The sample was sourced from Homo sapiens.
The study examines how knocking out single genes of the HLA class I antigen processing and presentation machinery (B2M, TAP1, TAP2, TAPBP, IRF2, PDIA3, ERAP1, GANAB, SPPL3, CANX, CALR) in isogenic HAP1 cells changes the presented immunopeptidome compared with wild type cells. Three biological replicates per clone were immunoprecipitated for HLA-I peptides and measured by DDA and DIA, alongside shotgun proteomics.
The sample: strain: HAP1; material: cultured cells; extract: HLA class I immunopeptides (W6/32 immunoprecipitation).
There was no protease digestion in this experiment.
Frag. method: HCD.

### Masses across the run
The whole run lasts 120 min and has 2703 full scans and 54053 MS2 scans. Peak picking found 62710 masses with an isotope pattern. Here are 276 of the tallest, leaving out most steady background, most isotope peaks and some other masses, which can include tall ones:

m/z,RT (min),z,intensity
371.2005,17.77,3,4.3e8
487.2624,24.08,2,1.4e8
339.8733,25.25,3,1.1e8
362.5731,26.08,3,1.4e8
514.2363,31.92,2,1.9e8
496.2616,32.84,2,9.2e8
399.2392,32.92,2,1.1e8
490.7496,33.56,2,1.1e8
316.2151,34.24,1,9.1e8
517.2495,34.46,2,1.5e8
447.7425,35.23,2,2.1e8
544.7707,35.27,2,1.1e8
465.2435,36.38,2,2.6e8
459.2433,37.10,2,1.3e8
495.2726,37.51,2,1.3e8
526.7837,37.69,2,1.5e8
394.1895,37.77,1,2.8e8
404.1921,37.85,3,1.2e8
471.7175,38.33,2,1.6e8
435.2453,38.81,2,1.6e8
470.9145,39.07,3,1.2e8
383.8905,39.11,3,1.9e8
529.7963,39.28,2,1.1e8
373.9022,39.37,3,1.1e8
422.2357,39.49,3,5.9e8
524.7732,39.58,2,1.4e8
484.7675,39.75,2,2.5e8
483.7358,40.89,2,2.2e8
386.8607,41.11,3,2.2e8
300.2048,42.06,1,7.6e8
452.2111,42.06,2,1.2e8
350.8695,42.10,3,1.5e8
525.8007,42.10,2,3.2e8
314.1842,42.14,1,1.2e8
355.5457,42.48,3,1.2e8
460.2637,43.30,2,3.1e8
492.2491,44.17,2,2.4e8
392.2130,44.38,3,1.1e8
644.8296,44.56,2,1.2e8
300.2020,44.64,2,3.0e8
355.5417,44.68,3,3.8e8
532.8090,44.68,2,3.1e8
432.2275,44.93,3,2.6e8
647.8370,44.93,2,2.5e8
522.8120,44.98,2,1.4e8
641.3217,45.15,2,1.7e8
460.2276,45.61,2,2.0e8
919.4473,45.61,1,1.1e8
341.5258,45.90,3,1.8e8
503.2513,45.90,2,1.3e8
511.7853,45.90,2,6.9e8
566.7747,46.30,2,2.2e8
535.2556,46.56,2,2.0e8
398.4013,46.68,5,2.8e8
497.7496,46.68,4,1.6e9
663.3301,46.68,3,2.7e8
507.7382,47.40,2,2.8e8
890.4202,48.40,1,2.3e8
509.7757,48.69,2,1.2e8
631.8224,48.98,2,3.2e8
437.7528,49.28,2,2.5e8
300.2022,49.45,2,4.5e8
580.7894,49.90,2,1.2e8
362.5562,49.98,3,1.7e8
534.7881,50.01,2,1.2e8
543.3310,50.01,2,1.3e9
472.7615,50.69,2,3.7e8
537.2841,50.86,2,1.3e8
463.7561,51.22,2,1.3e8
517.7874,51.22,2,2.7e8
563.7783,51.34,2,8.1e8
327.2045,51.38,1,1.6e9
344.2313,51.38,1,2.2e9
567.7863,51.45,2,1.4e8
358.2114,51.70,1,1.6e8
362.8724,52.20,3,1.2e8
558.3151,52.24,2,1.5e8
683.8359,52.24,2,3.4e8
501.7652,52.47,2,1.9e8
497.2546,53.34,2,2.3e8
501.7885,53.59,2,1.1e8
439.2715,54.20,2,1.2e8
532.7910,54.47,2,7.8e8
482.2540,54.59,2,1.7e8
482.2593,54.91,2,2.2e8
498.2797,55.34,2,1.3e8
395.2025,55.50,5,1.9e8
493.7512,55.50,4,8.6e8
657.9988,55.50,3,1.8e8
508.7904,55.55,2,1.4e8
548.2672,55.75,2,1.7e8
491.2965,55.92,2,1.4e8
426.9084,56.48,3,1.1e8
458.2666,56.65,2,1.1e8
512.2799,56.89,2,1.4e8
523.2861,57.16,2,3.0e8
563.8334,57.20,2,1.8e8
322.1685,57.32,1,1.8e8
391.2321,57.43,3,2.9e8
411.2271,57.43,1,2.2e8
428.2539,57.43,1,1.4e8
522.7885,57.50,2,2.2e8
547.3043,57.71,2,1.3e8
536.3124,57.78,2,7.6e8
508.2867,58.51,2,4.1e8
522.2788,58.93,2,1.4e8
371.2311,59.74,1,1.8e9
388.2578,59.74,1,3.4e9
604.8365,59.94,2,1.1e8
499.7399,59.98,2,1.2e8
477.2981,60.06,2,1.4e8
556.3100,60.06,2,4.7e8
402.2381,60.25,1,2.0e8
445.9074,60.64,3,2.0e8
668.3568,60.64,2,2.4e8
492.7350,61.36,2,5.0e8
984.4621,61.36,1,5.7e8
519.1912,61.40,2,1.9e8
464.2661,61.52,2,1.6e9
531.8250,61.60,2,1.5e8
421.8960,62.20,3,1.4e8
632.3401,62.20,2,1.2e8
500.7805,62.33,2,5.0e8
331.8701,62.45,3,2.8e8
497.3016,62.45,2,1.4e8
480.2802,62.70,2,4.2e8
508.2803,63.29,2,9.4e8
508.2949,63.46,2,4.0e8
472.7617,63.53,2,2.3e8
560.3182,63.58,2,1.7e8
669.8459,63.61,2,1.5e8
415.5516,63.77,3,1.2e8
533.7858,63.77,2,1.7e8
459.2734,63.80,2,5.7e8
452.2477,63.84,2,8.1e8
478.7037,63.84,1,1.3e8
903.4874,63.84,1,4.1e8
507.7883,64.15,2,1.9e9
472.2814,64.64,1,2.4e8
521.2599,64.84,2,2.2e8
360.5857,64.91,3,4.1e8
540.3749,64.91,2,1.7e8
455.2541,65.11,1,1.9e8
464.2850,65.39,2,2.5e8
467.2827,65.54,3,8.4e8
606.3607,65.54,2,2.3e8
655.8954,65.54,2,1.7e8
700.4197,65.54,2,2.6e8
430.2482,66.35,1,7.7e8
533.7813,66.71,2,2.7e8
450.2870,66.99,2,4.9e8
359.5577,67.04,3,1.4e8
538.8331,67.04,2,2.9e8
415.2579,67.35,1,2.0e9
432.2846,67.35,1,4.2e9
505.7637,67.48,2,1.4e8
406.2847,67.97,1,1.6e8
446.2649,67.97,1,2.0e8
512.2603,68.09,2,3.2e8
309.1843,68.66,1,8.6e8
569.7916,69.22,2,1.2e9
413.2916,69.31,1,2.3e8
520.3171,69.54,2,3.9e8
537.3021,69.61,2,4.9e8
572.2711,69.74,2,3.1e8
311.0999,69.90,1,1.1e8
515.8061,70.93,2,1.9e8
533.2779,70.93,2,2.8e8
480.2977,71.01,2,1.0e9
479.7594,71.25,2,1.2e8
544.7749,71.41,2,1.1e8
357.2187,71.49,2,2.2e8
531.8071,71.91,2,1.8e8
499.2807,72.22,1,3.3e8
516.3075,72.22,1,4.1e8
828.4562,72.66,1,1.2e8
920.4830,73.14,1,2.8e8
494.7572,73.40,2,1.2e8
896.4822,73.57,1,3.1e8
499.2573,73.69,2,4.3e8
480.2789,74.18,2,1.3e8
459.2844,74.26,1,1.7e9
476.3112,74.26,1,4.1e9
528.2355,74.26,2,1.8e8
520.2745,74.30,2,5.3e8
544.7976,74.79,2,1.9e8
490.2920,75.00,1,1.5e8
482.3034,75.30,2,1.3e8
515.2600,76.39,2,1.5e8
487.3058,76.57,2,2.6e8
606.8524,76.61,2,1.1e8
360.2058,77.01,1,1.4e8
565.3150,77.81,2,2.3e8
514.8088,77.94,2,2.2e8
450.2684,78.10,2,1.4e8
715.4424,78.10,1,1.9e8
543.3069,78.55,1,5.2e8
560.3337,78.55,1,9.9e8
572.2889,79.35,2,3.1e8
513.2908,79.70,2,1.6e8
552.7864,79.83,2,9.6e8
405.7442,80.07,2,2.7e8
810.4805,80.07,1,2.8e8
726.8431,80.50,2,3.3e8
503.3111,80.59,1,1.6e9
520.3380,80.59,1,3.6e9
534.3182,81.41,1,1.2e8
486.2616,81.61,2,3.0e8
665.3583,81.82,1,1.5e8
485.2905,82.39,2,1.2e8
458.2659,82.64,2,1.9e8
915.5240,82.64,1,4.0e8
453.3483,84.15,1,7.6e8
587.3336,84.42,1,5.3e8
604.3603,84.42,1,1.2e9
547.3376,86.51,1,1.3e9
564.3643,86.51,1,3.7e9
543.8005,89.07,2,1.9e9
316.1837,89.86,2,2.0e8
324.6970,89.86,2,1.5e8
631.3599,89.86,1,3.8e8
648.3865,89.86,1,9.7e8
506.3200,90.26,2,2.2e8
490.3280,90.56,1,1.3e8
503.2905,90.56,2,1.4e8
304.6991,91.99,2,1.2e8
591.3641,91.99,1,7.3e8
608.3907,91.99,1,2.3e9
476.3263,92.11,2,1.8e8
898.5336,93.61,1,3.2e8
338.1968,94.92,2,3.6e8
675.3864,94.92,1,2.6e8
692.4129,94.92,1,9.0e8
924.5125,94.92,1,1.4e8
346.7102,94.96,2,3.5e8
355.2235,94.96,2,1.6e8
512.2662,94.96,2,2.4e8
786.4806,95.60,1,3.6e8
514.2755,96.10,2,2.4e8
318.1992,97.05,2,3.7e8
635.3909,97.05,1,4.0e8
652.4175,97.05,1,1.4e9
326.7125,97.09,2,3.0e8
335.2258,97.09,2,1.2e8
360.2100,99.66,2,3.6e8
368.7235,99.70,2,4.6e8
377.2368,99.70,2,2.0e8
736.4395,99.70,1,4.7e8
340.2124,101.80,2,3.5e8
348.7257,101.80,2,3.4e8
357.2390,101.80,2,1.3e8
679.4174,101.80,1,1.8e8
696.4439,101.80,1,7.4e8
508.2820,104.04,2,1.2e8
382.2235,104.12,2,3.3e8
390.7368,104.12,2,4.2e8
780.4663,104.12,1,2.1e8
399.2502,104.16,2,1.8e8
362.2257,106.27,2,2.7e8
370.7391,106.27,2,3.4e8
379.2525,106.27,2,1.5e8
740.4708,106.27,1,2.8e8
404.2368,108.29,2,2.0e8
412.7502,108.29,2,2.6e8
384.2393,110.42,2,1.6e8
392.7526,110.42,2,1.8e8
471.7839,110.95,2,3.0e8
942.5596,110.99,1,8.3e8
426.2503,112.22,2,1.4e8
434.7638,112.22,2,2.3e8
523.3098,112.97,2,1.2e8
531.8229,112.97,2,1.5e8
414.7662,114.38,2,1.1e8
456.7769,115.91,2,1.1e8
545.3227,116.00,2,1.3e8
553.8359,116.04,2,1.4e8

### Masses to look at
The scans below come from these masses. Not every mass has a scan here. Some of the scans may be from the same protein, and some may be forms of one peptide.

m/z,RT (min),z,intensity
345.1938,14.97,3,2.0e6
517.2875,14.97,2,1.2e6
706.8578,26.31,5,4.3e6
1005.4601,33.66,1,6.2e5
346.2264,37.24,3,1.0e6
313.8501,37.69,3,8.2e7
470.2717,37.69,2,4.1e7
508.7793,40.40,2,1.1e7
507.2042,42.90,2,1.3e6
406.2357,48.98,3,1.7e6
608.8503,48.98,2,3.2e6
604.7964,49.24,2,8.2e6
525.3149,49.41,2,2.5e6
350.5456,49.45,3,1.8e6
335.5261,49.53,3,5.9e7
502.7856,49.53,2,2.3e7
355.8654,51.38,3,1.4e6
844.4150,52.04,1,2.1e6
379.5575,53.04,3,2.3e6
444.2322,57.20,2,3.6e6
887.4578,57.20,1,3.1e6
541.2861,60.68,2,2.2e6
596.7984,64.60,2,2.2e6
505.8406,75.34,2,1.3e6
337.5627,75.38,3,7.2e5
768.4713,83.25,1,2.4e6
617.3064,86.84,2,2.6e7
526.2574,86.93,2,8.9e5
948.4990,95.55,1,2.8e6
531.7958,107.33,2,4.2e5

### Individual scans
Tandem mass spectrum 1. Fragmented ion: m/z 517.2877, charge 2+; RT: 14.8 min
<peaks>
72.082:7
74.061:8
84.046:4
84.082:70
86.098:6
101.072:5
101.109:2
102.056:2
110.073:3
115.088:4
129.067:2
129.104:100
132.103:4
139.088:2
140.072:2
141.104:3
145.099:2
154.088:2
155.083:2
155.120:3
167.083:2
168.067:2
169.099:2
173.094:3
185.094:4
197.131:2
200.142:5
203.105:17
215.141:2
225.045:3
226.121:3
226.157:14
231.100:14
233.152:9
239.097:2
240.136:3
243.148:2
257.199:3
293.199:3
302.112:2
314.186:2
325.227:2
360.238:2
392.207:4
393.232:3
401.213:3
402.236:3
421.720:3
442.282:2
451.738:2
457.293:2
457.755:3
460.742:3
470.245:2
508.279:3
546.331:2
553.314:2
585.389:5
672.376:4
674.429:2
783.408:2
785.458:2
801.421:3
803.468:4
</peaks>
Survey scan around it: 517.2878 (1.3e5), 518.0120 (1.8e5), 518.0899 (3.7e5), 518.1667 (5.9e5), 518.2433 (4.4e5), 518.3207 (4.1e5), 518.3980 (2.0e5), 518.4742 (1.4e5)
Ions assigned: y(1) (132.103) | y(2) (233.152) | y(5) (546.331) | y(6) (674.429) | y(7) (803.468) | y(7)²⁺ (402.236) | b(2) (231.100) | b(7) (801.421) | b(7)²⁺ (401.213) | b(8)²⁺ (451.738) | y(2)-H2O (215.141) | y(7)-H2O (785.458) | y(7)-H2O²⁺ (393.232) | y(8)-H2O²⁺ (457.755) | b(7)-H2O (783.408) | b(7)-H2O²⁺ (392.207) | a(1) (74.061) | a(2) (203.105) | precursor-H2O²⁺ (508.279) | internal-NKA (314.186) | internal-KNKA (442.282) | Imm-E-H2O (84.046) | Imm-K-NH3 (84.082) | Imm-L/I (86.098) | Imm-K (101.109) | Imm-E (102.056)
Peptide call: TEEKNKATL [0.99]
Protein: Rho GTPase-activating protein 11A (ARHGAP11A, Q6P4F7)

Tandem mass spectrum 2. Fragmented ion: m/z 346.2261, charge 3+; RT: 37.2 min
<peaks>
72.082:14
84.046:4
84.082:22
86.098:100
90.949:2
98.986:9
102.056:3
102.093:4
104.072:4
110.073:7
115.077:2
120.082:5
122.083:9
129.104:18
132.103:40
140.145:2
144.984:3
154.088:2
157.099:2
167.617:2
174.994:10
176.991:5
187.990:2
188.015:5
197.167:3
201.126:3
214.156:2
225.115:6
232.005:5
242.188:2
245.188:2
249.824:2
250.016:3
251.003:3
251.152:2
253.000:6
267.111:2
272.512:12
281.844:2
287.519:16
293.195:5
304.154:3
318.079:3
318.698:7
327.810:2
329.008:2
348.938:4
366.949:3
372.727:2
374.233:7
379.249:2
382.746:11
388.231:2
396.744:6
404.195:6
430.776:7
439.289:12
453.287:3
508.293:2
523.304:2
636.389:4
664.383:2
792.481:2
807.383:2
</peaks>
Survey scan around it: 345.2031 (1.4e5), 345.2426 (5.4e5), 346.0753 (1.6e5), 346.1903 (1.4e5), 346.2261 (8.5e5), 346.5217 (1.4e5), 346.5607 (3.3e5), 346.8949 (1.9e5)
Ions assigned: y(1) (132.103) | y(2) (245.188) | b(2) (242.188) | b(3) (379.249) | b(4) (508.293) | b(5) (636.389) | b(5)²⁺ (318.698) | b(7) (792.481) | b(7)²⁺ (396.744) | b(8)²⁺ (453.287) | b(7)-NH3²⁺ (388.231) | internal-GV-CO (129.104) | internal-GV (157.099) | internal-LH (251.152) | internal-HE (267.111) | Imm-V (72.082) | Imm-E-H2O (84.046) | Imm-K-NH3 (84.082) | Imm-L/I (86.098) | Imm-E (102.056) | Imm-H (110.073)
Peptide call: KLHEKGVLL [0.99]
Protein: Ras GTPase-activating-like protein IQGAP2 (IQGAP2, Q13576)

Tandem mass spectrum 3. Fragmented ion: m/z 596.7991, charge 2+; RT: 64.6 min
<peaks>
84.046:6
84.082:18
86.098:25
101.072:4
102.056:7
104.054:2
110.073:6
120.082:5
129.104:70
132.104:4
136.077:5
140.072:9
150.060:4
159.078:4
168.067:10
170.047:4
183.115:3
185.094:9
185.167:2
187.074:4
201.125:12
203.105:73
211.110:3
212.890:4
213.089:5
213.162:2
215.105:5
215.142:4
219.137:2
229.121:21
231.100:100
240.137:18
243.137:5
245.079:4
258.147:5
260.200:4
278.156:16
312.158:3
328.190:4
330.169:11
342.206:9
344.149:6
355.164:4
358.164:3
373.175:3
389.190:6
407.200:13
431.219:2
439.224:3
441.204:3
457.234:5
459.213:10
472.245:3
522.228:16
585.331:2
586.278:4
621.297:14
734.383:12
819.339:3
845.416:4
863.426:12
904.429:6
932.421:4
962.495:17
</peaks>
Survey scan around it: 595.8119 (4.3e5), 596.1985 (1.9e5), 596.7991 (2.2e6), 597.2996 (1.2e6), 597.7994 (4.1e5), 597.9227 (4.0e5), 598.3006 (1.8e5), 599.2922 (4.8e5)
Ions assigned: y(1) (150.060) | y(2) (278.156) | y(3) (407.200) | y(4) (522.228) | y(5) (621.297) | y(6) (734.383) | y(7) (863.426) | y(8) (962.495) | b(2) (231.100) | b(3) (330.169) | b(4) (459.213) | y(3)-H2O (389.190) | y(7)-H2O (845.416) | b(2)-H2O (213.089) | b(3)-H2O (312.158) | b(4)-H2O (441.204) | a(2) (203.105) | a(4) (431.219) | internal-IV-CO (185.167) | internal-EV-CO (201.125) | internal-EV-H2O (211.110) | internal-IV (213.162) | internal-VD (215.105) | internal-EI-CO (215.142) | internal-EV (229.121) | internal-EK-H2O (240.137) | internal-EI (243.137) | internal-DE (245.079) | internal-EK (258.147) | internal-IVD (328.190) | internal-VEI (342.206) | internal-VDE (344.149) | internal-DEK-H2O (355.164) | internal-EVE (358.164) | internal-DEK (373.175) | internal-EIVD (457.234) | internal-VDEK (472.245) | Imm-E-H2O (84.046) | Imm-K-NH3 (84.082) | Imm-L/I (86.098) | Imm-E (102.056) | Imm-M (104.054)
Peptide call: TEVEIVDEKM [0.99]
Protein: La-related protein 1B (LARP1B, Q659C4)

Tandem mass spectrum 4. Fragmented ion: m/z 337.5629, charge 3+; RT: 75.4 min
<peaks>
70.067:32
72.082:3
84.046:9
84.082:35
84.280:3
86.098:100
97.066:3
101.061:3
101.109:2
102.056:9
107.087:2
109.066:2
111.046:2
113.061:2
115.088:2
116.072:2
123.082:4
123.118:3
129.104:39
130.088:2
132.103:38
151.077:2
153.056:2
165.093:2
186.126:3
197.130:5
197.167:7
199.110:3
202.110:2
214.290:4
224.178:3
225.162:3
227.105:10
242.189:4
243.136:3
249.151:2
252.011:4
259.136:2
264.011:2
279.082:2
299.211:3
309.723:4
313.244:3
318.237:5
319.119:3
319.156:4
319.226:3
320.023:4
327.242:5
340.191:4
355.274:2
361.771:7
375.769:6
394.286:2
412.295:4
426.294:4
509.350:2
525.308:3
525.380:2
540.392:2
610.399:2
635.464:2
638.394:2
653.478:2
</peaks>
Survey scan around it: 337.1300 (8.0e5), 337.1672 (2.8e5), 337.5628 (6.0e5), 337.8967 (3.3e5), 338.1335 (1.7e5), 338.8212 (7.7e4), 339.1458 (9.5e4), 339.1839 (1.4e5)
Ions assigned: y(1) (132.103) | b(2) (242.189) | b(3) (355.274) | b(4) (412.295) | b(5) (540.392) | b(6) (653.478) | b(6)²⁺ (327.242) | b(7)²⁺ (375.769) | y(2)-H2O (243.136) | y(3)-H2O (340.191) | y(6)-H2O (638.394) | b(2)-H2O (224.178) | b(2)-NH3 (225.162) | b(4)-H2O (394.286) | b(6)-H2O (635.464) | b(6)-H2O²⁺ (318.237) | a(1) (101.109) | internal-GK (186.126) | internal-PE-CO (199.110) | internal-PE (227.105) | internal-LGK (299.211) | Imm-P (70.067) | Imm-E-H2O (84.046) | Imm-K-NH3 (84.082) | Imm-L/I (86.098) | Imm-E (102.056)
Peptide call: KLLGKLPEL [0.99]
Protein: Nuclear receptor subfamily 4 group A member 2 (NR4A2, P43354)

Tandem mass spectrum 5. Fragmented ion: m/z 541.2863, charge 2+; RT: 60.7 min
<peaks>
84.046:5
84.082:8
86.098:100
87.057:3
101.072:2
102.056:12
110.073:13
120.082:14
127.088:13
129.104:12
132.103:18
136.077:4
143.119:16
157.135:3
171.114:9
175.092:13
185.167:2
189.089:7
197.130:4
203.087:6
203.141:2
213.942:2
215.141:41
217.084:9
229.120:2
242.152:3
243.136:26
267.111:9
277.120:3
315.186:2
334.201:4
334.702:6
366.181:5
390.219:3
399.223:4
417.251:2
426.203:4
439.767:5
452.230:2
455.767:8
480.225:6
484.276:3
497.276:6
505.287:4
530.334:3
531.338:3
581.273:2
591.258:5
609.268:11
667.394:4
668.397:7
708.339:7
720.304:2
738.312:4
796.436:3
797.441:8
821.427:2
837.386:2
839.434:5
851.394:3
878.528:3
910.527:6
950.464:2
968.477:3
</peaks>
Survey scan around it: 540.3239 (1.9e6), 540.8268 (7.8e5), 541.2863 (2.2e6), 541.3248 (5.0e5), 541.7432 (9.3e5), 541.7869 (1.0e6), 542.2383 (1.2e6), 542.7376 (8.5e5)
Ions assigned: y(1) (132.103) | y(4) (497.276) | y(7) (839.434) | y(8) (968.477) | b(2) (243.136) | b(7) (851.394) | b(7)²⁺ (426.203) | b(8) (950.464) | y(7)-H2O (821.427) | a(2) (215.141) | internal-EV (229.120) | internal-HE (267.111) | internal-VHE (366.181) | internal-ENVH (480.225) | Imm-E-H2O (84.046) | Imm-L/I (86.098) | Imm-N (87.057) | Imm-E (102.056) | Imm-H (110.073)
Peptide call: LEENVHEVL [0.99]
Protein: Ribosome quality control complex subunit TCF25 (TCF25, Q9BQ70)
Likely co-fragmented peptide: AVIEHLERL (2+, m/z 540.32): b(2) (171.114) | y(3) (417.251) | y(4) (530.334) | y(5) (667.394) | y(6) (796.436)

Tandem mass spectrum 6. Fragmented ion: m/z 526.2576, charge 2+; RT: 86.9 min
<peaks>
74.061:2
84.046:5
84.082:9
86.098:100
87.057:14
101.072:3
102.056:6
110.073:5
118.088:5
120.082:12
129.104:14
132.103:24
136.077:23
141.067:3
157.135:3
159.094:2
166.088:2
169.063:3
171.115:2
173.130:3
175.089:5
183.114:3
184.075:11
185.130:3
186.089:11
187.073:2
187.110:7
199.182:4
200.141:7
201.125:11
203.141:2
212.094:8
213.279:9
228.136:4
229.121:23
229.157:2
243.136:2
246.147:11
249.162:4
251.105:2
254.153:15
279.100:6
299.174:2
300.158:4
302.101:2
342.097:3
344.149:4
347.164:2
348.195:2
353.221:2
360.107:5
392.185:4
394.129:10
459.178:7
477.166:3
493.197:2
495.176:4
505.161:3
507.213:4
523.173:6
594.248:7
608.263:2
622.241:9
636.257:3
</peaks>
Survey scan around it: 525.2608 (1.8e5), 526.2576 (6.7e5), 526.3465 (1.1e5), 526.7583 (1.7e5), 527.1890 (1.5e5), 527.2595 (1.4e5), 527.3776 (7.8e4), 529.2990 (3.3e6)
Ions assigned: y(1) (132.103) | y(2) (246.147) | b(2) (229.121) | b(3) (344.149) | b(4) (459.178) | b(5) (622.241) | y(2)-H2O (228.136) | y(3)-H2O (299.174) | y(3)-NH3 (300.158) | a(2) (201.125) | a(5) (594.248) | internal-IA-CO (157.135) | internal-IA (185.130) | internal-AN (186.089) | internal-DY-CO (251.105) | internal-DY (279.100) | internal-EDD-H2O (342.097) | internal-YIA (348.195) | internal-EDD (360.107) | internal-DYI (392.185) | internal-DDY (394.129) | internal-DDYI (507.213) | internal-EDDY (523.173) | Imm-E-H2O (84.046) | Imm-L/I (86.098) | Imm-N (87.057) | Imm-E (102.056) | Imm-Y (136.077)
Peptide call: VEDDYIANL [0.99]
Protein: DnaJ homolog subfamily B member 12 (DNAJB12, Q9NXW2)

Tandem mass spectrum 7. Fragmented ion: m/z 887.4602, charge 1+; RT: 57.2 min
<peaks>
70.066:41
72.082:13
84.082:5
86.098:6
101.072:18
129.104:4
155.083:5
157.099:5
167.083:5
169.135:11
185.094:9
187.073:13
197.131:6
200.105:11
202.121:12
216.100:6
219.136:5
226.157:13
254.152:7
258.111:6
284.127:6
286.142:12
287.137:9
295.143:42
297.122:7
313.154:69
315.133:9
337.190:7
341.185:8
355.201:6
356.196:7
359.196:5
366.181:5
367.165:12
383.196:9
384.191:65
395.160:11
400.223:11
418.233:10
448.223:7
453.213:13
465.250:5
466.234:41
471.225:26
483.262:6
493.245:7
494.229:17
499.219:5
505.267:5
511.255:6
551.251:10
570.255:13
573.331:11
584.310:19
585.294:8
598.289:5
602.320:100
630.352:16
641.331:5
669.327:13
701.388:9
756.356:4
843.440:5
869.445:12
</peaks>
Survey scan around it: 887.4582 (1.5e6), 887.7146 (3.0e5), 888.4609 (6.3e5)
Ions assigned: y(2) (219.136) | y(4) (418.233) | y(5) (505.267) | y(6) (602.320) | y(7) (701.388) | b(2) (187.073) | b(3) (286.142) | b(4) (383.196) | b(6) (598.289) | b(7) (669.327) | b(8) (756.356) | y(4)-H2O (400.223) | y(6)-H2O (584.310) | y(6)-NH3 (585.294) | a(4) (355.201) | a(7) (641.331) | precursor-H2O (869.445) | internal-SQA (287.137) | internal-PSQ-H2O (295.143) | internal-PSQ (313.154) | internal-PSQA (384.191) | internal-PSQAS (471.225) | Imm-P (70.066) | Imm-V (72.082) | Imm-L/I (86.098) | Imm-Q (101.072)
Peptide call: GEVPSQASL [0.99]
Protein: Zinc finger protein 18 (ZNF18, P17022)

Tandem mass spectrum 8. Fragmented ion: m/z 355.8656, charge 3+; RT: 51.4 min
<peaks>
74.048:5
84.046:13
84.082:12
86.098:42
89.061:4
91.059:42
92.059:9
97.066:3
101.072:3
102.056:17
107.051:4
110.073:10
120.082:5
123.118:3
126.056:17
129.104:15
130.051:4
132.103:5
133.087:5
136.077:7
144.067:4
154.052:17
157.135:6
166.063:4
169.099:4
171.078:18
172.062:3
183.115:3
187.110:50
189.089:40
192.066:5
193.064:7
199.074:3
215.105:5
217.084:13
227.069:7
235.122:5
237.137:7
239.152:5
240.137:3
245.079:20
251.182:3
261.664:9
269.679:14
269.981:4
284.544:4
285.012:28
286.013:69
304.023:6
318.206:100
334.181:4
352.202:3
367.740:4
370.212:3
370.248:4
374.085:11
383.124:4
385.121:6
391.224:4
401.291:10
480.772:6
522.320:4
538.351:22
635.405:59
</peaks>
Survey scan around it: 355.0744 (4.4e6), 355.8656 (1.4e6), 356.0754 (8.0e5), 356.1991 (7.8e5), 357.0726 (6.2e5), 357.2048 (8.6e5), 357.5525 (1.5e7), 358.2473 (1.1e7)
Ions assigned: y(1) (132.103) | y(3) (401.291) | y(4) (538.351) | y(4)²⁺ (269.679) | y(5) (635.405) | y(5)²⁺ (318.206) | y(6)²⁺ (367.740) | b(2) (217.084) | y(8)-H2O²⁺ (480.772) | b(2)-H2O (199.074) | a(2) (189.089) | internal-PHR (391.224) | Imm-E-H2O (84.046) | Imm-L/I (86.098) | Imm-E (102.056) | Imm-H (110.073)
Peptide call: SEDVPHRLL [0.99]
Protein: Integrator complex subunit 6 (INTS6, Q9UL03)

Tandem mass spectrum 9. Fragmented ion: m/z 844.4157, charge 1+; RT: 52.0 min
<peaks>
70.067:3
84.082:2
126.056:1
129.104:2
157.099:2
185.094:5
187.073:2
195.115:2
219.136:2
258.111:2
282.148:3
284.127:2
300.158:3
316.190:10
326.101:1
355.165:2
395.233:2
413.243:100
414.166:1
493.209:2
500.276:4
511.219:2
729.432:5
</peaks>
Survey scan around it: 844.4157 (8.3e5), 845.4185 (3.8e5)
Ions assigned: y(2) (219.136) | y(3) (316.190) | y(4) (413.243) | y(5) (500.276) | b(2) (187.073) | b(3) (258.111) | y(4)-H2O (395.233) | b(5)-H2O (414.166) | b(6)-H2O (511.219) | internal-SP-CO (157.099) | internal-SP (185.094) | internal-PP (195.115) | internal-SPP (282.148) | Imm-P (70.067)
Peptide call: GEASSPPSL [0.75]; or EQSSPPLS [0.15]; or TDAGSPPLS [0.05]
More than one sequence is compatible with the scan.
Protein: Mitogen-activated protein kinase kinase kinase 21 (MAP3K21, Q5TCX8), if the peptide is right

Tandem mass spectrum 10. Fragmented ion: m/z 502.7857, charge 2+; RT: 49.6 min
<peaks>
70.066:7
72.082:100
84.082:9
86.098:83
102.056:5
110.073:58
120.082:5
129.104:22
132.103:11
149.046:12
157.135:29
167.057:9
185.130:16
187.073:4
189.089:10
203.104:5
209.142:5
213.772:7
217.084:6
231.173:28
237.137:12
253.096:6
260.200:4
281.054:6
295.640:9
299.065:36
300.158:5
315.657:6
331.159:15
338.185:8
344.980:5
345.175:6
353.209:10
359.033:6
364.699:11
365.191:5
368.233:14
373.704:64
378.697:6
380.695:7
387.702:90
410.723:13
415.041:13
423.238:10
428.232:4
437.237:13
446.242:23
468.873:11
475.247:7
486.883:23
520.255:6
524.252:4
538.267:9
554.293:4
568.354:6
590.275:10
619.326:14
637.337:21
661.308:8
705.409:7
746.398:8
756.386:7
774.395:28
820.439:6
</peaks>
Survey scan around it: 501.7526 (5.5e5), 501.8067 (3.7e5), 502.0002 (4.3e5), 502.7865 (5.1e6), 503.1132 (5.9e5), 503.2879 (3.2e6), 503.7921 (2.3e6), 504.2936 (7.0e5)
Ions assigned: y(1) (132.103) | y(2) (231.173) | y(3) (368.233) | y(5) (568.354) | y(6) (705.409) | y(6)²⁺ (353.209) | y(7) (820.439) | y(7)²⁺ (410.723) | y(8)²⁺ (446.242) | b(2) (185.130) | b(3) (300.158) | b(5) (538.267) | b(6) (637.337) | b(7) (774.395) | b(7)²⁺ (387.702) | b(8)²⁺ (437.237) | b(5)-H2O (520.255) | b(6)-H2O (619.326) | b(7)-H2O (756.386) | b(7)-H2O²⁺ (378.697) | b(8)-H2O²⁺ (428.232) | a(2) (157.135) | a(7) (746.398) | internal-AD (187.073) | internal-VH-CO (209.142) | internal-VH (237.137) | internal-DH (253.096) | internal-HTV (338.185) | internal-HTVH (475.247) | Imm-V (72.082) | Imm-L/I (86.098) | Imm-H (110.073)
Peptide call: LADHTVHVL [0.99]
Protein: Rho GTPase-activating protein 11A (ARHGAP11A, Q6P4F7) (or a close relative)

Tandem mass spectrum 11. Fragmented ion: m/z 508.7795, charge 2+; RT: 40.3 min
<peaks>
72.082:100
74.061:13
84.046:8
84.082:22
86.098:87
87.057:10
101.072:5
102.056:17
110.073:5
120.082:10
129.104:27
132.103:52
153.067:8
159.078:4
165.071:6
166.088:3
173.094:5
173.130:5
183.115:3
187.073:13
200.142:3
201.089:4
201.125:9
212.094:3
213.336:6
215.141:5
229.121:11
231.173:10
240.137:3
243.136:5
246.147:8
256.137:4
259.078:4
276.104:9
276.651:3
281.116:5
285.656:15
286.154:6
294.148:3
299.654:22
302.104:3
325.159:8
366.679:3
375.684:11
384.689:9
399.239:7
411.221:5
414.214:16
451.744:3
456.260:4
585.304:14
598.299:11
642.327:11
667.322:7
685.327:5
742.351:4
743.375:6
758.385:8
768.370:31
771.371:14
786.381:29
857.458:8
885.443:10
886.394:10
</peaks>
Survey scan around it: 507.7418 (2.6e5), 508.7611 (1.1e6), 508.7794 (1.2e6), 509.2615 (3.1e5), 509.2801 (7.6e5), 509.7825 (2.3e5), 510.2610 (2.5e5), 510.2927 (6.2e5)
Ions assigned: y(1) (132.103) | y(2) (231.173) | b(2) (286.154) | b(3) (414.214) | b(4)²⁺ (256.137) | b(5) (598.299) | b(5)²⁺ (299.654) | b(6) (685.327) | b(7) (786.381) | b(8) (885.443) | b(6)-H2O (667.322) | b(7)-H2O (768.370) | b(7)-H2O²⁺ (384.689) | a(7) (758.385) | a(8) (857.458) | internal-TV-CO (173.130) | internal-TV-H2O (183.115) | internal-TV (201.125) | Imm-V (72.082) | Imm-T (74.061) | Imm-E-H2O (84.046) | Imm-L/I (86.098) | Imm-Q (101.072) | Imm-E (102.056)
Peptide call: REQPSSTVL [0.99]
Protein: Upstream-binding protein 1 (UBP1, Q9NZI7)

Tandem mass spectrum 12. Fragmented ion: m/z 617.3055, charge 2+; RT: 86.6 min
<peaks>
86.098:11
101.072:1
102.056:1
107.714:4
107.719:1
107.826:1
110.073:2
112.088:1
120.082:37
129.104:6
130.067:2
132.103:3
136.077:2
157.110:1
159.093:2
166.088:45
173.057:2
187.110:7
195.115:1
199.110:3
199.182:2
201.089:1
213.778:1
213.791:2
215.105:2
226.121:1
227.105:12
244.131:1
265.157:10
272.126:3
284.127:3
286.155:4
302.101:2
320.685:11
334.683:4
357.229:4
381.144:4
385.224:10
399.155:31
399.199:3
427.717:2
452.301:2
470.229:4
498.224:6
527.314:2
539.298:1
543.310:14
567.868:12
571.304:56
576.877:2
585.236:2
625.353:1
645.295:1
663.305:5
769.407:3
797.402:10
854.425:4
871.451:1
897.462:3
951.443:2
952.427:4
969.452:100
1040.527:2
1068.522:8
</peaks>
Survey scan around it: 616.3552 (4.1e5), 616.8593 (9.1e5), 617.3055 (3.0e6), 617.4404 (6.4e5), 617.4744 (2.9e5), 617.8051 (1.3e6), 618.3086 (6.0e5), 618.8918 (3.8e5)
Ions assigned: y(1) (166.088) | y(2) (265.157) | y(6) (663.305) | b(2) (286.155) | b(3) (385.224) | b(4) (571.304) | b(5)²⁺ (334.683) | b(6) (797.402) | b(7) (854.425) | b(7)²⁺ (427.717) | b(8) (969.452) | b(9) (1068.522) | y(6)-H2O (645.295) | b(8)-H2O (951.443) | b(8)-NH3 (952.427) | a(3) (357.229) | a(4) (543.310) | a(6) (769.407) | a(9) (1040.527) | internal-GD (173.057) | internal-DV-CO (187.110) | internal-PE-CO (199.110) | internal-DV (215.105) | internal-PE (227.105) | internal-GDV (272.126) | internal-PEG (284.127) | internal-EGD (302.101) | internal-PEGD (399.155) | internal-PEGDV (498.224) | Imm-E (102.056) | Imm-R-NH3 (112.088) | Imm-F (120.082) | Imm-W (159.093)
Peptide call: REVWPEGDVF [0.99]
Protein: Protein timeless homolog (TIMELESS, Q9UNS1)

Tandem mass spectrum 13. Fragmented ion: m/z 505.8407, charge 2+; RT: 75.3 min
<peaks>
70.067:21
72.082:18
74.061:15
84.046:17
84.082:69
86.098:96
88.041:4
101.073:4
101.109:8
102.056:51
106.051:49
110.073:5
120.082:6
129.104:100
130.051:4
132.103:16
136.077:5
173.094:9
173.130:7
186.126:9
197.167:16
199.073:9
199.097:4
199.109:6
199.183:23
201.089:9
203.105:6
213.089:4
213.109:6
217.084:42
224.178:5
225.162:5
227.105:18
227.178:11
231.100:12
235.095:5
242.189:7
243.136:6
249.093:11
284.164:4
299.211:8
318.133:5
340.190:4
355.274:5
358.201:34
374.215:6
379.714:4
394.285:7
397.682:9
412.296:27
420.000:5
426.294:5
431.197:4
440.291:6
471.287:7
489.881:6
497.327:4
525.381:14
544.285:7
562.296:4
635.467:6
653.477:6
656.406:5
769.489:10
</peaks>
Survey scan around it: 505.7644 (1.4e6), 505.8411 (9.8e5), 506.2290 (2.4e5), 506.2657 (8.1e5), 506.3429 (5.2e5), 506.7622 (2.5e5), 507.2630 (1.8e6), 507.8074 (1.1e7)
Same neutral mass as scan 4, in a different charge state and at about the same time. The peaks in common include that scan's b(2), b(3), b(4), b(6) and y(1).
Ions assigned: y(1) (132.103) | y(3) (358.201) | y(4) (471.287) | y(6) (656.406) | y(7) (769.489) | b(2) (242.189) | b(3) (355.274) | b(4) (412.296) | b(6) (653.477) | b(8)²⁺ (440.291) | y(2)-H2O (243.136) | y(3)-H2O (340.190) | b(2)-H2O (224.178) | b(2)-NH3 (225.162) | b(4)-H2O (394.285) | b(6)-H2O (635.467) | a(1) (101.109) | precursor-NH3²⁺ (497.327) | internal-LGK (299.211) | Imm-P (70.067) | Imm-E-H2O (84.046) | Imm-K-NH3 (84.082) | Imm-L/I (86.098) | Imm-E (102.056)
Peptide call: KLLGKLPEL [0.99]
Protein: Nuclear receptor subfamily 4 group A member 2 (NR4A2, P43354)

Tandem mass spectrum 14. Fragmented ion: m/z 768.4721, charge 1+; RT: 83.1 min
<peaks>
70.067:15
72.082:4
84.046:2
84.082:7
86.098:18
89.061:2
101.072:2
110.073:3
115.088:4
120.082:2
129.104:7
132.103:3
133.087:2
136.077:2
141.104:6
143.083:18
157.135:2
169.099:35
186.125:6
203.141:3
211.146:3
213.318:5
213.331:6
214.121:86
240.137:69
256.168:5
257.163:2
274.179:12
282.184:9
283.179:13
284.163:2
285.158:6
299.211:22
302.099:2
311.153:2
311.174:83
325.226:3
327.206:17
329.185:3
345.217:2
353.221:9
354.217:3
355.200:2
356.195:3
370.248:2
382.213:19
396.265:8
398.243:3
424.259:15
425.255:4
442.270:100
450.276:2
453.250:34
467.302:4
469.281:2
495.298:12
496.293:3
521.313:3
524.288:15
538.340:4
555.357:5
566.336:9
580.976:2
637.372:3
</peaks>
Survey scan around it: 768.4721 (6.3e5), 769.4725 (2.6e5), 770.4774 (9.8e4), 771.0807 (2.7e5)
Ions assigned: y(1) (132.103) | y(2) (203.141) | y(3) (274.179) | y(4) (345.217) | y(5) (442.270) | y(6) (555.357) | b(2) (143.083) | b(3) (214.121) | b(4) (327.206) | b(5) (424.259) | b(6) (495.298) | b(7) (566.336) | b(8) (637.372) | y(3)-H2O (256.168) | a(2) (115.088) | a(3) (186.125) | a(4) (299.211) | a(5) (396.265) | a(6) (467.302) | a(7) (538.340) | internal-PA-CO (141.104) | internal-PA (169.099) | internal-LP (211.146) | internal-PAA (240.137) | internal-ALP (282.184) | internal-PAAA (311.174) | internal-AALP (353.221) | Imm-P (70.067) | Imm-L/I (86.098) | b(6) M+1 (496.293)
Peptide call: AAALPAAAL [0.90]; or VNLPAAAL [0.05]
More than one sequence is compatible with the scan.
Protein: Antigen peptide transporter 1 (TAP1, Q03518)

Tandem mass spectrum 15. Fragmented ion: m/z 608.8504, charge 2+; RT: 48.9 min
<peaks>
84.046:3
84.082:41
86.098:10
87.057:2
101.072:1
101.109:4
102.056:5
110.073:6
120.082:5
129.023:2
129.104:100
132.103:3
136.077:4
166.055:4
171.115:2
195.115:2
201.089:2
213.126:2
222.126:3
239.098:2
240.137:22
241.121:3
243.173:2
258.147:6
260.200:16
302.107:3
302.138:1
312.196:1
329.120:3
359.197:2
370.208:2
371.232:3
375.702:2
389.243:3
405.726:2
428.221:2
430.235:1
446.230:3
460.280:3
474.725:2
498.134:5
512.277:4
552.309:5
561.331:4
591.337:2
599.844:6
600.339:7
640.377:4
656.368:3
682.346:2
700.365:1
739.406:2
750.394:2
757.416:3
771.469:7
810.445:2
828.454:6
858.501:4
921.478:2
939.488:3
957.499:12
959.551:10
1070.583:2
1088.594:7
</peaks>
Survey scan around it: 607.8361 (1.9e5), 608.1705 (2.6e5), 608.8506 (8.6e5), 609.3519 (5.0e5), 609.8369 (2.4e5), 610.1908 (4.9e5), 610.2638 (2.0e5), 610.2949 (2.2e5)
Ions assigned: y(1) (132.103) | y(2) (260.200) | y(3) (389.243) | y(4) (460.280) | y(5) (561.331) | y(7) (771.469) | y(8) (858.501) | y(9) (959.551) | y(10) (1088.594) | b(2) (258.147) | b(3) (359.197) | b(4) (446.230) | b(6) (656.368) | b(7) (757.416) | b(8) (828.454) | b(9) (957.499) | y(2)-NH3 (243.173) | y(3)-H2O (371.232) | y(10)-H2O (1070.583) | b(2)-H2O (240.137) | b(2)-NH3 (241.121) | b(4)-H2O (428.221) | b(7)-H2O (739.406) | b(7)-H2O²⁺ (370.208) | b(8)-H2O (810.445) | b(8)-H2O²⁺ (405.726) | b(9)-H2O (939.488) | a(1) (101.109) | precursor-H2O²⁺ (599.844) | precursor-NH3²⁺ (600.339) | internal-AE (201.089) | internal-TAE (302.138) | internal-PLT (312.196) | internal-TAEK (430.235) | internal-PLTAE (512.277) | internal-PLTAEK (640.377) | Imm-E-H2O (84.046) | Imm-K-NH3 (84.082) | Imm-L/I (86.098) | Imm-E (102.056)
Peptide call: KETSPLTAEKL [0.99]
Protein: G1/S-specific cyclin-D2 (CCND2, P30279)

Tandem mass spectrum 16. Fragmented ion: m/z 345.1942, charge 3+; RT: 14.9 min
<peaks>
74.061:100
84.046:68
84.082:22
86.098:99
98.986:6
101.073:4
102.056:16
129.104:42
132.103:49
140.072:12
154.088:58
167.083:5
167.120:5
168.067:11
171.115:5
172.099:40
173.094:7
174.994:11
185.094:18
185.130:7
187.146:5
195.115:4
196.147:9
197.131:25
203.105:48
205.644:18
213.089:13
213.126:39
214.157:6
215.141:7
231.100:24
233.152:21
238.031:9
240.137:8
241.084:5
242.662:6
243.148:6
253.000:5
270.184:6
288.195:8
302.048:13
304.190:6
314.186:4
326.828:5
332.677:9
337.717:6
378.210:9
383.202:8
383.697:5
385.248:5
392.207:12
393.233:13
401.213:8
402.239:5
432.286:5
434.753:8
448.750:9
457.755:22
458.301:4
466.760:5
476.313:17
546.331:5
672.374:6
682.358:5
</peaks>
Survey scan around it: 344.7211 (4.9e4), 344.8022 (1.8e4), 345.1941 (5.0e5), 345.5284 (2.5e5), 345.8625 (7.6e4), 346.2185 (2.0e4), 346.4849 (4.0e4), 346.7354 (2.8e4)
The same neutral mass as scan 1, in a different charge state and at about the same time. The peaks in common include that scan's b(2), b(7)²⁺, y(1), y(2), y(5) and y(7)²⁺.
Ions assigned: y(1) (132.103) | y(2) (233.152) | y(3) (304.190) | y(4) (432.286) | y(5) (546.331) | y(6)²⁺ (337.717) | y(7)²⁺ (402.239) | y(8)²⁺ (466.760) | b(2) (231.100) | b(7)²⁺ (401.213) | y(2)-H2O (215.141) | y(7)-H2O²⁺ (393.233) | y(8)-H2O²⁺ (457.755) | b(2)-H2O (213.089) | b(7)-H2O²⁺ (392.207) | a(1) (74.061) | a(2) (203.105) | internal-AT (173.094) | internal-KN (243.148) | internal-NKA (314.186) | Imm-E-H2O (84.046) | Imm-K-NH3 (84.082) | Imm-L/I (86.098) | Imm-E (102.056)
Peptide call: TEEKNKATL [0.99]
Protein: Rho GTPase-activating protein 11A (ARHGAP11A, Q6P4F7)

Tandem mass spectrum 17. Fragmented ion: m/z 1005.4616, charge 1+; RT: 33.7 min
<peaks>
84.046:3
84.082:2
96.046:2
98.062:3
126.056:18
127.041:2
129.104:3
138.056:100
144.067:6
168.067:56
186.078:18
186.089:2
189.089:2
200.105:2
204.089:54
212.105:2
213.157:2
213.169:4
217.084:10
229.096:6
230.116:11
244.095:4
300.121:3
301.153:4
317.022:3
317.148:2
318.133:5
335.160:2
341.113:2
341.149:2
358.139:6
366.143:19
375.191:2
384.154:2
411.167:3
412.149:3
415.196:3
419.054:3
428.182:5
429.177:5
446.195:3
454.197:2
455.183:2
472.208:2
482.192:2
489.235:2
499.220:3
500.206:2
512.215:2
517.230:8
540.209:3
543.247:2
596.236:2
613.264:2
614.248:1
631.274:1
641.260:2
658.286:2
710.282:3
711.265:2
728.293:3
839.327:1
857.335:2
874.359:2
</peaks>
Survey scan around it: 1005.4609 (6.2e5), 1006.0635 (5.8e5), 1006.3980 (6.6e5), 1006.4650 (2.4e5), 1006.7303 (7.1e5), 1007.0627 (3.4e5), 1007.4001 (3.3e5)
Ions assigned: y(3) (375.191) | y(4) (489.235) | b(2) (217.084) | b(3) (318.133) | b(4) (446.195) | b(5) (517.230) | b(6) (631.274) | b(8) (874.359) | y(4)-NH3 (472.208) | y(5)-NH3 (543.247) | b(4)-H2O (428.182) | b(5)-H2O (499.220) | b(5)-NH3 (500.206) | b(6)-H2O (613.264) | b(6)-NH3 (614.248) | b(7)-NH3 (728.293) | b(8)-NH3 (857.335) | a(2) (189.089) | Imm-E-H2O (84.046)
Peptide call: SETQANNEL [0.90]
Protein: DNA polymerase delta subunit 3 (POLD3, Q15054)

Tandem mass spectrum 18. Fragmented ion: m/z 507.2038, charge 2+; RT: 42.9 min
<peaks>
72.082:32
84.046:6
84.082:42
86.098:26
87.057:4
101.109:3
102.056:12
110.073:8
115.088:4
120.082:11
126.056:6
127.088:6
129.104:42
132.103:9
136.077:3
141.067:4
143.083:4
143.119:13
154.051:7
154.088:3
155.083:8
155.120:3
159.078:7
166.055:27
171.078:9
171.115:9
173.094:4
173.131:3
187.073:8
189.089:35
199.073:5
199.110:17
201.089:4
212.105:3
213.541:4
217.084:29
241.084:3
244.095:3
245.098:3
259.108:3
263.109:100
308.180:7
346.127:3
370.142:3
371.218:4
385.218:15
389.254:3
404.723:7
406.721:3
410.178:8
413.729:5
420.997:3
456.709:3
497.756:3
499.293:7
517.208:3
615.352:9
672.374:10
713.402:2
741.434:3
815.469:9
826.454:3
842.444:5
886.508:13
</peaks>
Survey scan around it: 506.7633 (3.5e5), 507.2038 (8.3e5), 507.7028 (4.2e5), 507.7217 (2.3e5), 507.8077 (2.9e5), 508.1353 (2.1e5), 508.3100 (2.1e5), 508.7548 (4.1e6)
Ions assigned: y(1) (166.055) | y(2) (263.109) | y(3) (410.178) | b(2) (217.084) | b(3) (346.127) | y(2)-CH4SO (199.110) | y(2)-H2O (245.098) | b(2)-H2O (199.073) | a(2) (189.089) | internal-SGN (259.108) | Imm-E-H2O (84.046) | Imm-N (87.057) | Imm-E (102.056) | Imm-F (120.082)
Peptide call: SEESGNFPM(ox) [0.99]
Protein: GAS2-like protein 3 (GAS2L3, Q86XJ1)

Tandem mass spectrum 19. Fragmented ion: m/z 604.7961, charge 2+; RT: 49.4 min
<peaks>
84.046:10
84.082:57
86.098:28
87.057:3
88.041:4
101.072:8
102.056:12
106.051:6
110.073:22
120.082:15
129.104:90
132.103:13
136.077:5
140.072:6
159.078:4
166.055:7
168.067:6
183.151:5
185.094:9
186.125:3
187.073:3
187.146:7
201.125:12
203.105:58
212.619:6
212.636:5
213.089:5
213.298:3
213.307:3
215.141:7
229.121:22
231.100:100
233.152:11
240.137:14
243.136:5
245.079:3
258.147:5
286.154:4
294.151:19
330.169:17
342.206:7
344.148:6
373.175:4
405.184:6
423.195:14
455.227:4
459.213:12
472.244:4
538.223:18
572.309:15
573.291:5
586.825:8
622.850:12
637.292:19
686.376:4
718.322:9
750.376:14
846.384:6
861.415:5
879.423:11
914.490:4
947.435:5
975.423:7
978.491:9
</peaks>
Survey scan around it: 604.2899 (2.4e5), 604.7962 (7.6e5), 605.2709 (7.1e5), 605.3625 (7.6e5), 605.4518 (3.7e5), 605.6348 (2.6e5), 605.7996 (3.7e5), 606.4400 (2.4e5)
Against scan 3, the neutral mass is about 15.99 Da heavier. Recurring here: scan 3's b(2), b(3) and b(4). Shifted by that mass: scan 3's y(1) to 166.055, y(2) to 294.151, y(3) to 423.195, y(4) to 538.223, y(5) to 637.292.
Ions assigned: y(1) (166.055) | y(2) (294.151) | y(3) (423.195) | y(4) (538.223) | y(5) (637.292) | y(6) (750.376) | y(7) (879.423) | y(8) (978.491) | b(2) (231.100) | b(3) (330.169) | b(4) (459.213) | y(3)-H2O (405.184) | y(5)-CH4SO (573.291) | y(6)-CH4SO (686.376) | y(7)-H2O (861.415) | y(8)-CH4SO (914.490) | b(2)-H2O (213.089) | a(2) (203.105) | internal-EV-CO (201.125) | internal-EI-CO (215.141) | internal-EV (229.121) | internal-EK-H2O (240.137) | internal-EI (243.136) | internal-DE (245.079) | internal-EK (258.147) | internal-VEI (342.206) | internal-VDE (344.148) | internal-DEK (373.175) | internal-VDEK (472.244) | Imm-E-H2O (84.046) | Imm-K-NH3 (84.082) | Imm-L/I (86.098) | Imm-D (88.041) | Imm-E (102.056)
Peptide call: TEVEIVDEKM(ox) [0.99]
Protein: La-related protein 1B (LARP1B, Q659C4)

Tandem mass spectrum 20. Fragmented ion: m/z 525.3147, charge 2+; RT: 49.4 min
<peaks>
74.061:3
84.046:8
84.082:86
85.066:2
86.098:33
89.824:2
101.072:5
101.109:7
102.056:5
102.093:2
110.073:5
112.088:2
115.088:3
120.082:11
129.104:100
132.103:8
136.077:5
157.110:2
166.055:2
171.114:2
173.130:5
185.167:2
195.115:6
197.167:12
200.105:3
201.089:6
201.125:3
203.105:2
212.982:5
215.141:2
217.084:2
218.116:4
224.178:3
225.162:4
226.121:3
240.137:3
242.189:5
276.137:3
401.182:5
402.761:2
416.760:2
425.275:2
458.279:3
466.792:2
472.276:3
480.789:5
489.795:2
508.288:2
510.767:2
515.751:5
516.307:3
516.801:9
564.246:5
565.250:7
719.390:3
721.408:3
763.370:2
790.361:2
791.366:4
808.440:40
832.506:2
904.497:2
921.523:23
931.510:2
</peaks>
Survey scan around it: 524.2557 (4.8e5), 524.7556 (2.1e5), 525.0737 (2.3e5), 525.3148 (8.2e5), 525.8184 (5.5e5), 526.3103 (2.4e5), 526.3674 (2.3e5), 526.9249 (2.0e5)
Ions assigned: y(2) (218.116) | y(6) (721.408) | y(7) (808.440) | y(8) (921.523) | b(2) (242.189) | b(7) (832.506) | b(7)²⁺ (416.760) | b(8)²⁺ (480.789) | y(2)-H2O (200.105) | y(2)-NH3 (201.089) | y(8)-NH3 (904.497) | b(2)-H2O (224.178) | b(2)-NH3 (225.162) | b(8)-NH3²⁺ (472.276) | a(1) (101.109) | precursor-H2O²⁺ (516.307) | precursor-NH3²⁺ (516.801) | Imm-Q-NH3 (84.046) | Imm-K-NH3 (84.082) | Imm-L/I (86.098) | Imm-Q (101.072) | Imm-R-NH3 (112.088) | Imm-F (120.082)
Peptide call: KLSSRIFQA [0.99]
Protein: BCL-6 corepressor-like protein 1 (BCORL1, Q5H9F3)

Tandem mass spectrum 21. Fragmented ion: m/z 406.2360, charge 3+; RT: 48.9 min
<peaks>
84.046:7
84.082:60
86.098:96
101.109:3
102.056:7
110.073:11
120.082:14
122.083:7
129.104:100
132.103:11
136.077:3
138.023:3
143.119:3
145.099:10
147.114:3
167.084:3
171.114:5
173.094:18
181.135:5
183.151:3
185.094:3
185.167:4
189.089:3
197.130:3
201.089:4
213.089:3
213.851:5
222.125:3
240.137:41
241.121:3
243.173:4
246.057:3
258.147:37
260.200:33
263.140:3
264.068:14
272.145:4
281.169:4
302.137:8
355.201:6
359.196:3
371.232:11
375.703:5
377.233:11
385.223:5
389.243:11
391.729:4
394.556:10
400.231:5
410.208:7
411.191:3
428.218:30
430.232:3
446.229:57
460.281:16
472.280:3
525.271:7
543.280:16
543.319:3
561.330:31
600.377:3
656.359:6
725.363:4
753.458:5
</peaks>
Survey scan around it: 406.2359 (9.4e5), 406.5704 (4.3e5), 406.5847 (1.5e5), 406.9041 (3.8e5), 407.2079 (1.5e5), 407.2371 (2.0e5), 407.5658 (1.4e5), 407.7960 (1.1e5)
The same neutral mass as scan 15, at another charge and at about the same time. Shared peaks include that scan's b(2), b(3), b(4), y(1), y(2), y(3), y(4) and y(5).
Ions assigned: y(1) (132.103) | y(2) (260.200) | y(3) (389.243) | y(4) (460.281) | y(5) (561.330) | y(5)²⁺ (281.169) | b(2) (258.147) | b(3) (359.196) | b(4) (446.229) | b(5) (543.280) | b(5)²⁺ (272.145) | y(2)-NH3 (243.173) | y(3)-H2O (371.232) | y(5)-H2O (543.319) | y(7)-H2O (753.458) | y(7)-H2O²⁺ (377.233) | b(2)-H2O (240.137) | b(2)-NH3 (241.121) | b(4)-H2O (428.218) | b(5)-H2O (525.271) | b(5)-H2O²⁺ (263.140) | a(1) (101.109) | precursor-H2O³⁺ (400.231) | internal-TA-CO (145.099) | internal-SP-H2O (167.084) | internal-TA (173.094) | internal-SP (185.094) | internal-TS (189.089) | internal-AE (201.089) | internal-TAE (302.137) | internal-TAEK (430.232) | Imm-E-H2O (84.046) | Imm-K-NH3 (84.082) | Imm-L/I (86.098) | Imm-E (102.056)
Peptide call: KETSPLTAEKL [0.99]
Protein: G1/S-specific cyclin-D2 (CCND2, P30279)

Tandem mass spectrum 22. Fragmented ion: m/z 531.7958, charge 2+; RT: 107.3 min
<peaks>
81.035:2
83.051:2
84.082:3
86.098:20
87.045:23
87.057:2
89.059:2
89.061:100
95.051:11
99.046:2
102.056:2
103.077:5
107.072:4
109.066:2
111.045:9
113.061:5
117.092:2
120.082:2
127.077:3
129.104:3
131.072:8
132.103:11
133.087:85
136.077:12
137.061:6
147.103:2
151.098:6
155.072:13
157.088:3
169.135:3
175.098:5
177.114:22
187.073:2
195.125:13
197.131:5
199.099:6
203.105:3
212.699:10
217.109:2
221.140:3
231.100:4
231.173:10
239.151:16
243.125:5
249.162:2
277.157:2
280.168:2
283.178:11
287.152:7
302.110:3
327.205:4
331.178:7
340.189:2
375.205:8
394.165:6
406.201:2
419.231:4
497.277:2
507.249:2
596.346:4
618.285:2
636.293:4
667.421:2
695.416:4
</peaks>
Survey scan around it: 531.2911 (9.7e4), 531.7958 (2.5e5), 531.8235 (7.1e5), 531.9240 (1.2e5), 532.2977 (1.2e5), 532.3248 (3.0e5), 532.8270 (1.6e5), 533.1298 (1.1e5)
Ions assigned: y(1) (132.103) | y(2) (231.173) | b(2) (231.100) | b(3) (394.165) | b(4) (507.249) | b(5) (636.293) | b(5)-H2O (618.285) | a(2) (203.105) | Imm-L/I (86.098) | Imm-E (102.056) | Imm-Y (136.077)
Peptide call: TEYLEPVVL [0.90]
Protein: Translation factor GUF1, mitochondrial (GUF1, Q8N442)

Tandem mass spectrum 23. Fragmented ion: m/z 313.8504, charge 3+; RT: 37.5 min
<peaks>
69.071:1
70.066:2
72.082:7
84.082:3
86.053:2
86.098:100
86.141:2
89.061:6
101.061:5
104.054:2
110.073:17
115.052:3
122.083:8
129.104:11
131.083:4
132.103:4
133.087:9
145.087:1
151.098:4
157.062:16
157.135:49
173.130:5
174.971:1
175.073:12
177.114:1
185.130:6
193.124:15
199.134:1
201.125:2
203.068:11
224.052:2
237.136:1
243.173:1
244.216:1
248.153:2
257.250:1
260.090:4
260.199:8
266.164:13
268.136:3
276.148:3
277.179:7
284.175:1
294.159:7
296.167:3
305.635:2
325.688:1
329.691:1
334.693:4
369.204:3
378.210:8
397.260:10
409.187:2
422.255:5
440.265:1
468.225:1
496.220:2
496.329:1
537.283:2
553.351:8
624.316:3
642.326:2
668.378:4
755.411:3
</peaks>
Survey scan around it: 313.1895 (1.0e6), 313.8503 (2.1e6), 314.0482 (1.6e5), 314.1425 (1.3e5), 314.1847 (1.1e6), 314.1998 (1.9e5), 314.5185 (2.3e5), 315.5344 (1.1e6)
Ions assigned: y(1) (132.103) | y(2) (260.199) | y(3) (397.260) | y(3)²⁺ (199.134) | y(4) (496.329) | y(5) (553.351) | y(5)²⁺ (277.179) | y(6) (668.378) | y(6)²⁺ (334.693) | y(7) (755.411) | y(7)²⁺ (378.210) | b(2) (185.130) | y(2)-NH3 (243.173) | y(6)-H2O²⁺ (325.688) | y(7)-H2O²⁺ (369.204) | a(2) (157.135) | internal-LS-CO (173.130) | internal-SD-CO (175.073) | internal-LS (201.125) | internal-SD (203.068) | internal-VH (237.136) | internal-SDG (260.090) | internal-HK (266.164) | internal-GVH (294.159) | internal-DGVH (409.187) | internal-GVHK (422.255) | Imm-V (72.082) | Imm-K-NH3 (84.082) | Imm-L/I (86.098) | Imm-H (110.073)
Peptide call: ALSDGVHKI [0.99]
Protein: Fas apoptotic inhibitory molecule 1 (FAIM, Q9NVQ4)

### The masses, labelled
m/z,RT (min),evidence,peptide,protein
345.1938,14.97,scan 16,TEEKNKATL,ARHGAP11A
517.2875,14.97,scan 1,TEEKNKATL,ARHGAP11A
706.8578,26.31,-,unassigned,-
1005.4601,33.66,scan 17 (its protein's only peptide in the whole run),SETQANNEL,POLD3 (rests on one peptide)
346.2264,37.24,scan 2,KLHEKGVLL,IQGAP2
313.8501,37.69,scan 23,ALSDGVHKI,FAIM
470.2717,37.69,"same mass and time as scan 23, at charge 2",ALSDGVHKI,FAIM
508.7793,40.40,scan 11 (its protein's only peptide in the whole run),REQPSSTVL,UBP1 (rests on one peptide)
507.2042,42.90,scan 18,SEESGNFPM(ox),GAS2L3
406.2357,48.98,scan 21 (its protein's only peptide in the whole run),KETSPLTAEKL,CCND2 (rests on one peptide)
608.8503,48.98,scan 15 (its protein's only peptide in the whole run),KETSPLTAEKL,CCND2 (rests on one peptide)
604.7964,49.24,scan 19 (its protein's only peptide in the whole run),TEVEIVDEKM(ox),LARP1B (rests on one peptide)
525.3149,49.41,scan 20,KLSSRIFQA,BCORL1
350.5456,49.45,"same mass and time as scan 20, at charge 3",KLSSRIFQA,BCORL1
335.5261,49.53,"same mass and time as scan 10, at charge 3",LADHTVHVL,ARHGAP11A (or a close relative)
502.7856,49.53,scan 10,LADHTVHVL,ARHGAP11A (or a close relative)
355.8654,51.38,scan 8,SEDVPHRLL,INTS6
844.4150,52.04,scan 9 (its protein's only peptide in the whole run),GEASSPPSL (uncertain),"MAP3K21, if the peptide is right (rests on one peptide)"
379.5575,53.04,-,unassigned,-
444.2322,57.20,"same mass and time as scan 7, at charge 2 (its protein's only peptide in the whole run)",GEVPSQASL,ZNF18 (rests on one peptide)
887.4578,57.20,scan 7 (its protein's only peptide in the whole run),GEVPSQASL,ZNF18 (rests on one peptide)
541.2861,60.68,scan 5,LEENVHEVL,TCF25
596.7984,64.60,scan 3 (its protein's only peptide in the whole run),TEVEIVDEKM,LARP1B (rests on one peptide)
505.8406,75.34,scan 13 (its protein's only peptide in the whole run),KLLGKLPEL,NR4A2 (rests on one peptide)
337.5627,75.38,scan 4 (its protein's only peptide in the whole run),KLLGKLPEL,NR4A2 (rests on one peptide)
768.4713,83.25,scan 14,AAALPAAAL,TAP1
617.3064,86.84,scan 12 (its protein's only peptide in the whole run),REVWPEGDVF,TIMELESS (rests on one peptide)
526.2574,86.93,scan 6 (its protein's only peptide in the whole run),VEDDYIANL,DNAJB12 (rests on one peptide)
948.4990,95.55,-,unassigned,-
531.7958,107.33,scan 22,TEYLEPVVL,GUF1

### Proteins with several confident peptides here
- Scans 1, 10 and 16: 2 peptides of Rho GTPase-activating protein 11A (ARHGAP11A, Q6P4F7). These scans cover residues 149-157 and 163-171 of its 1023 residues. 1 of the peptides could also come from a close relative.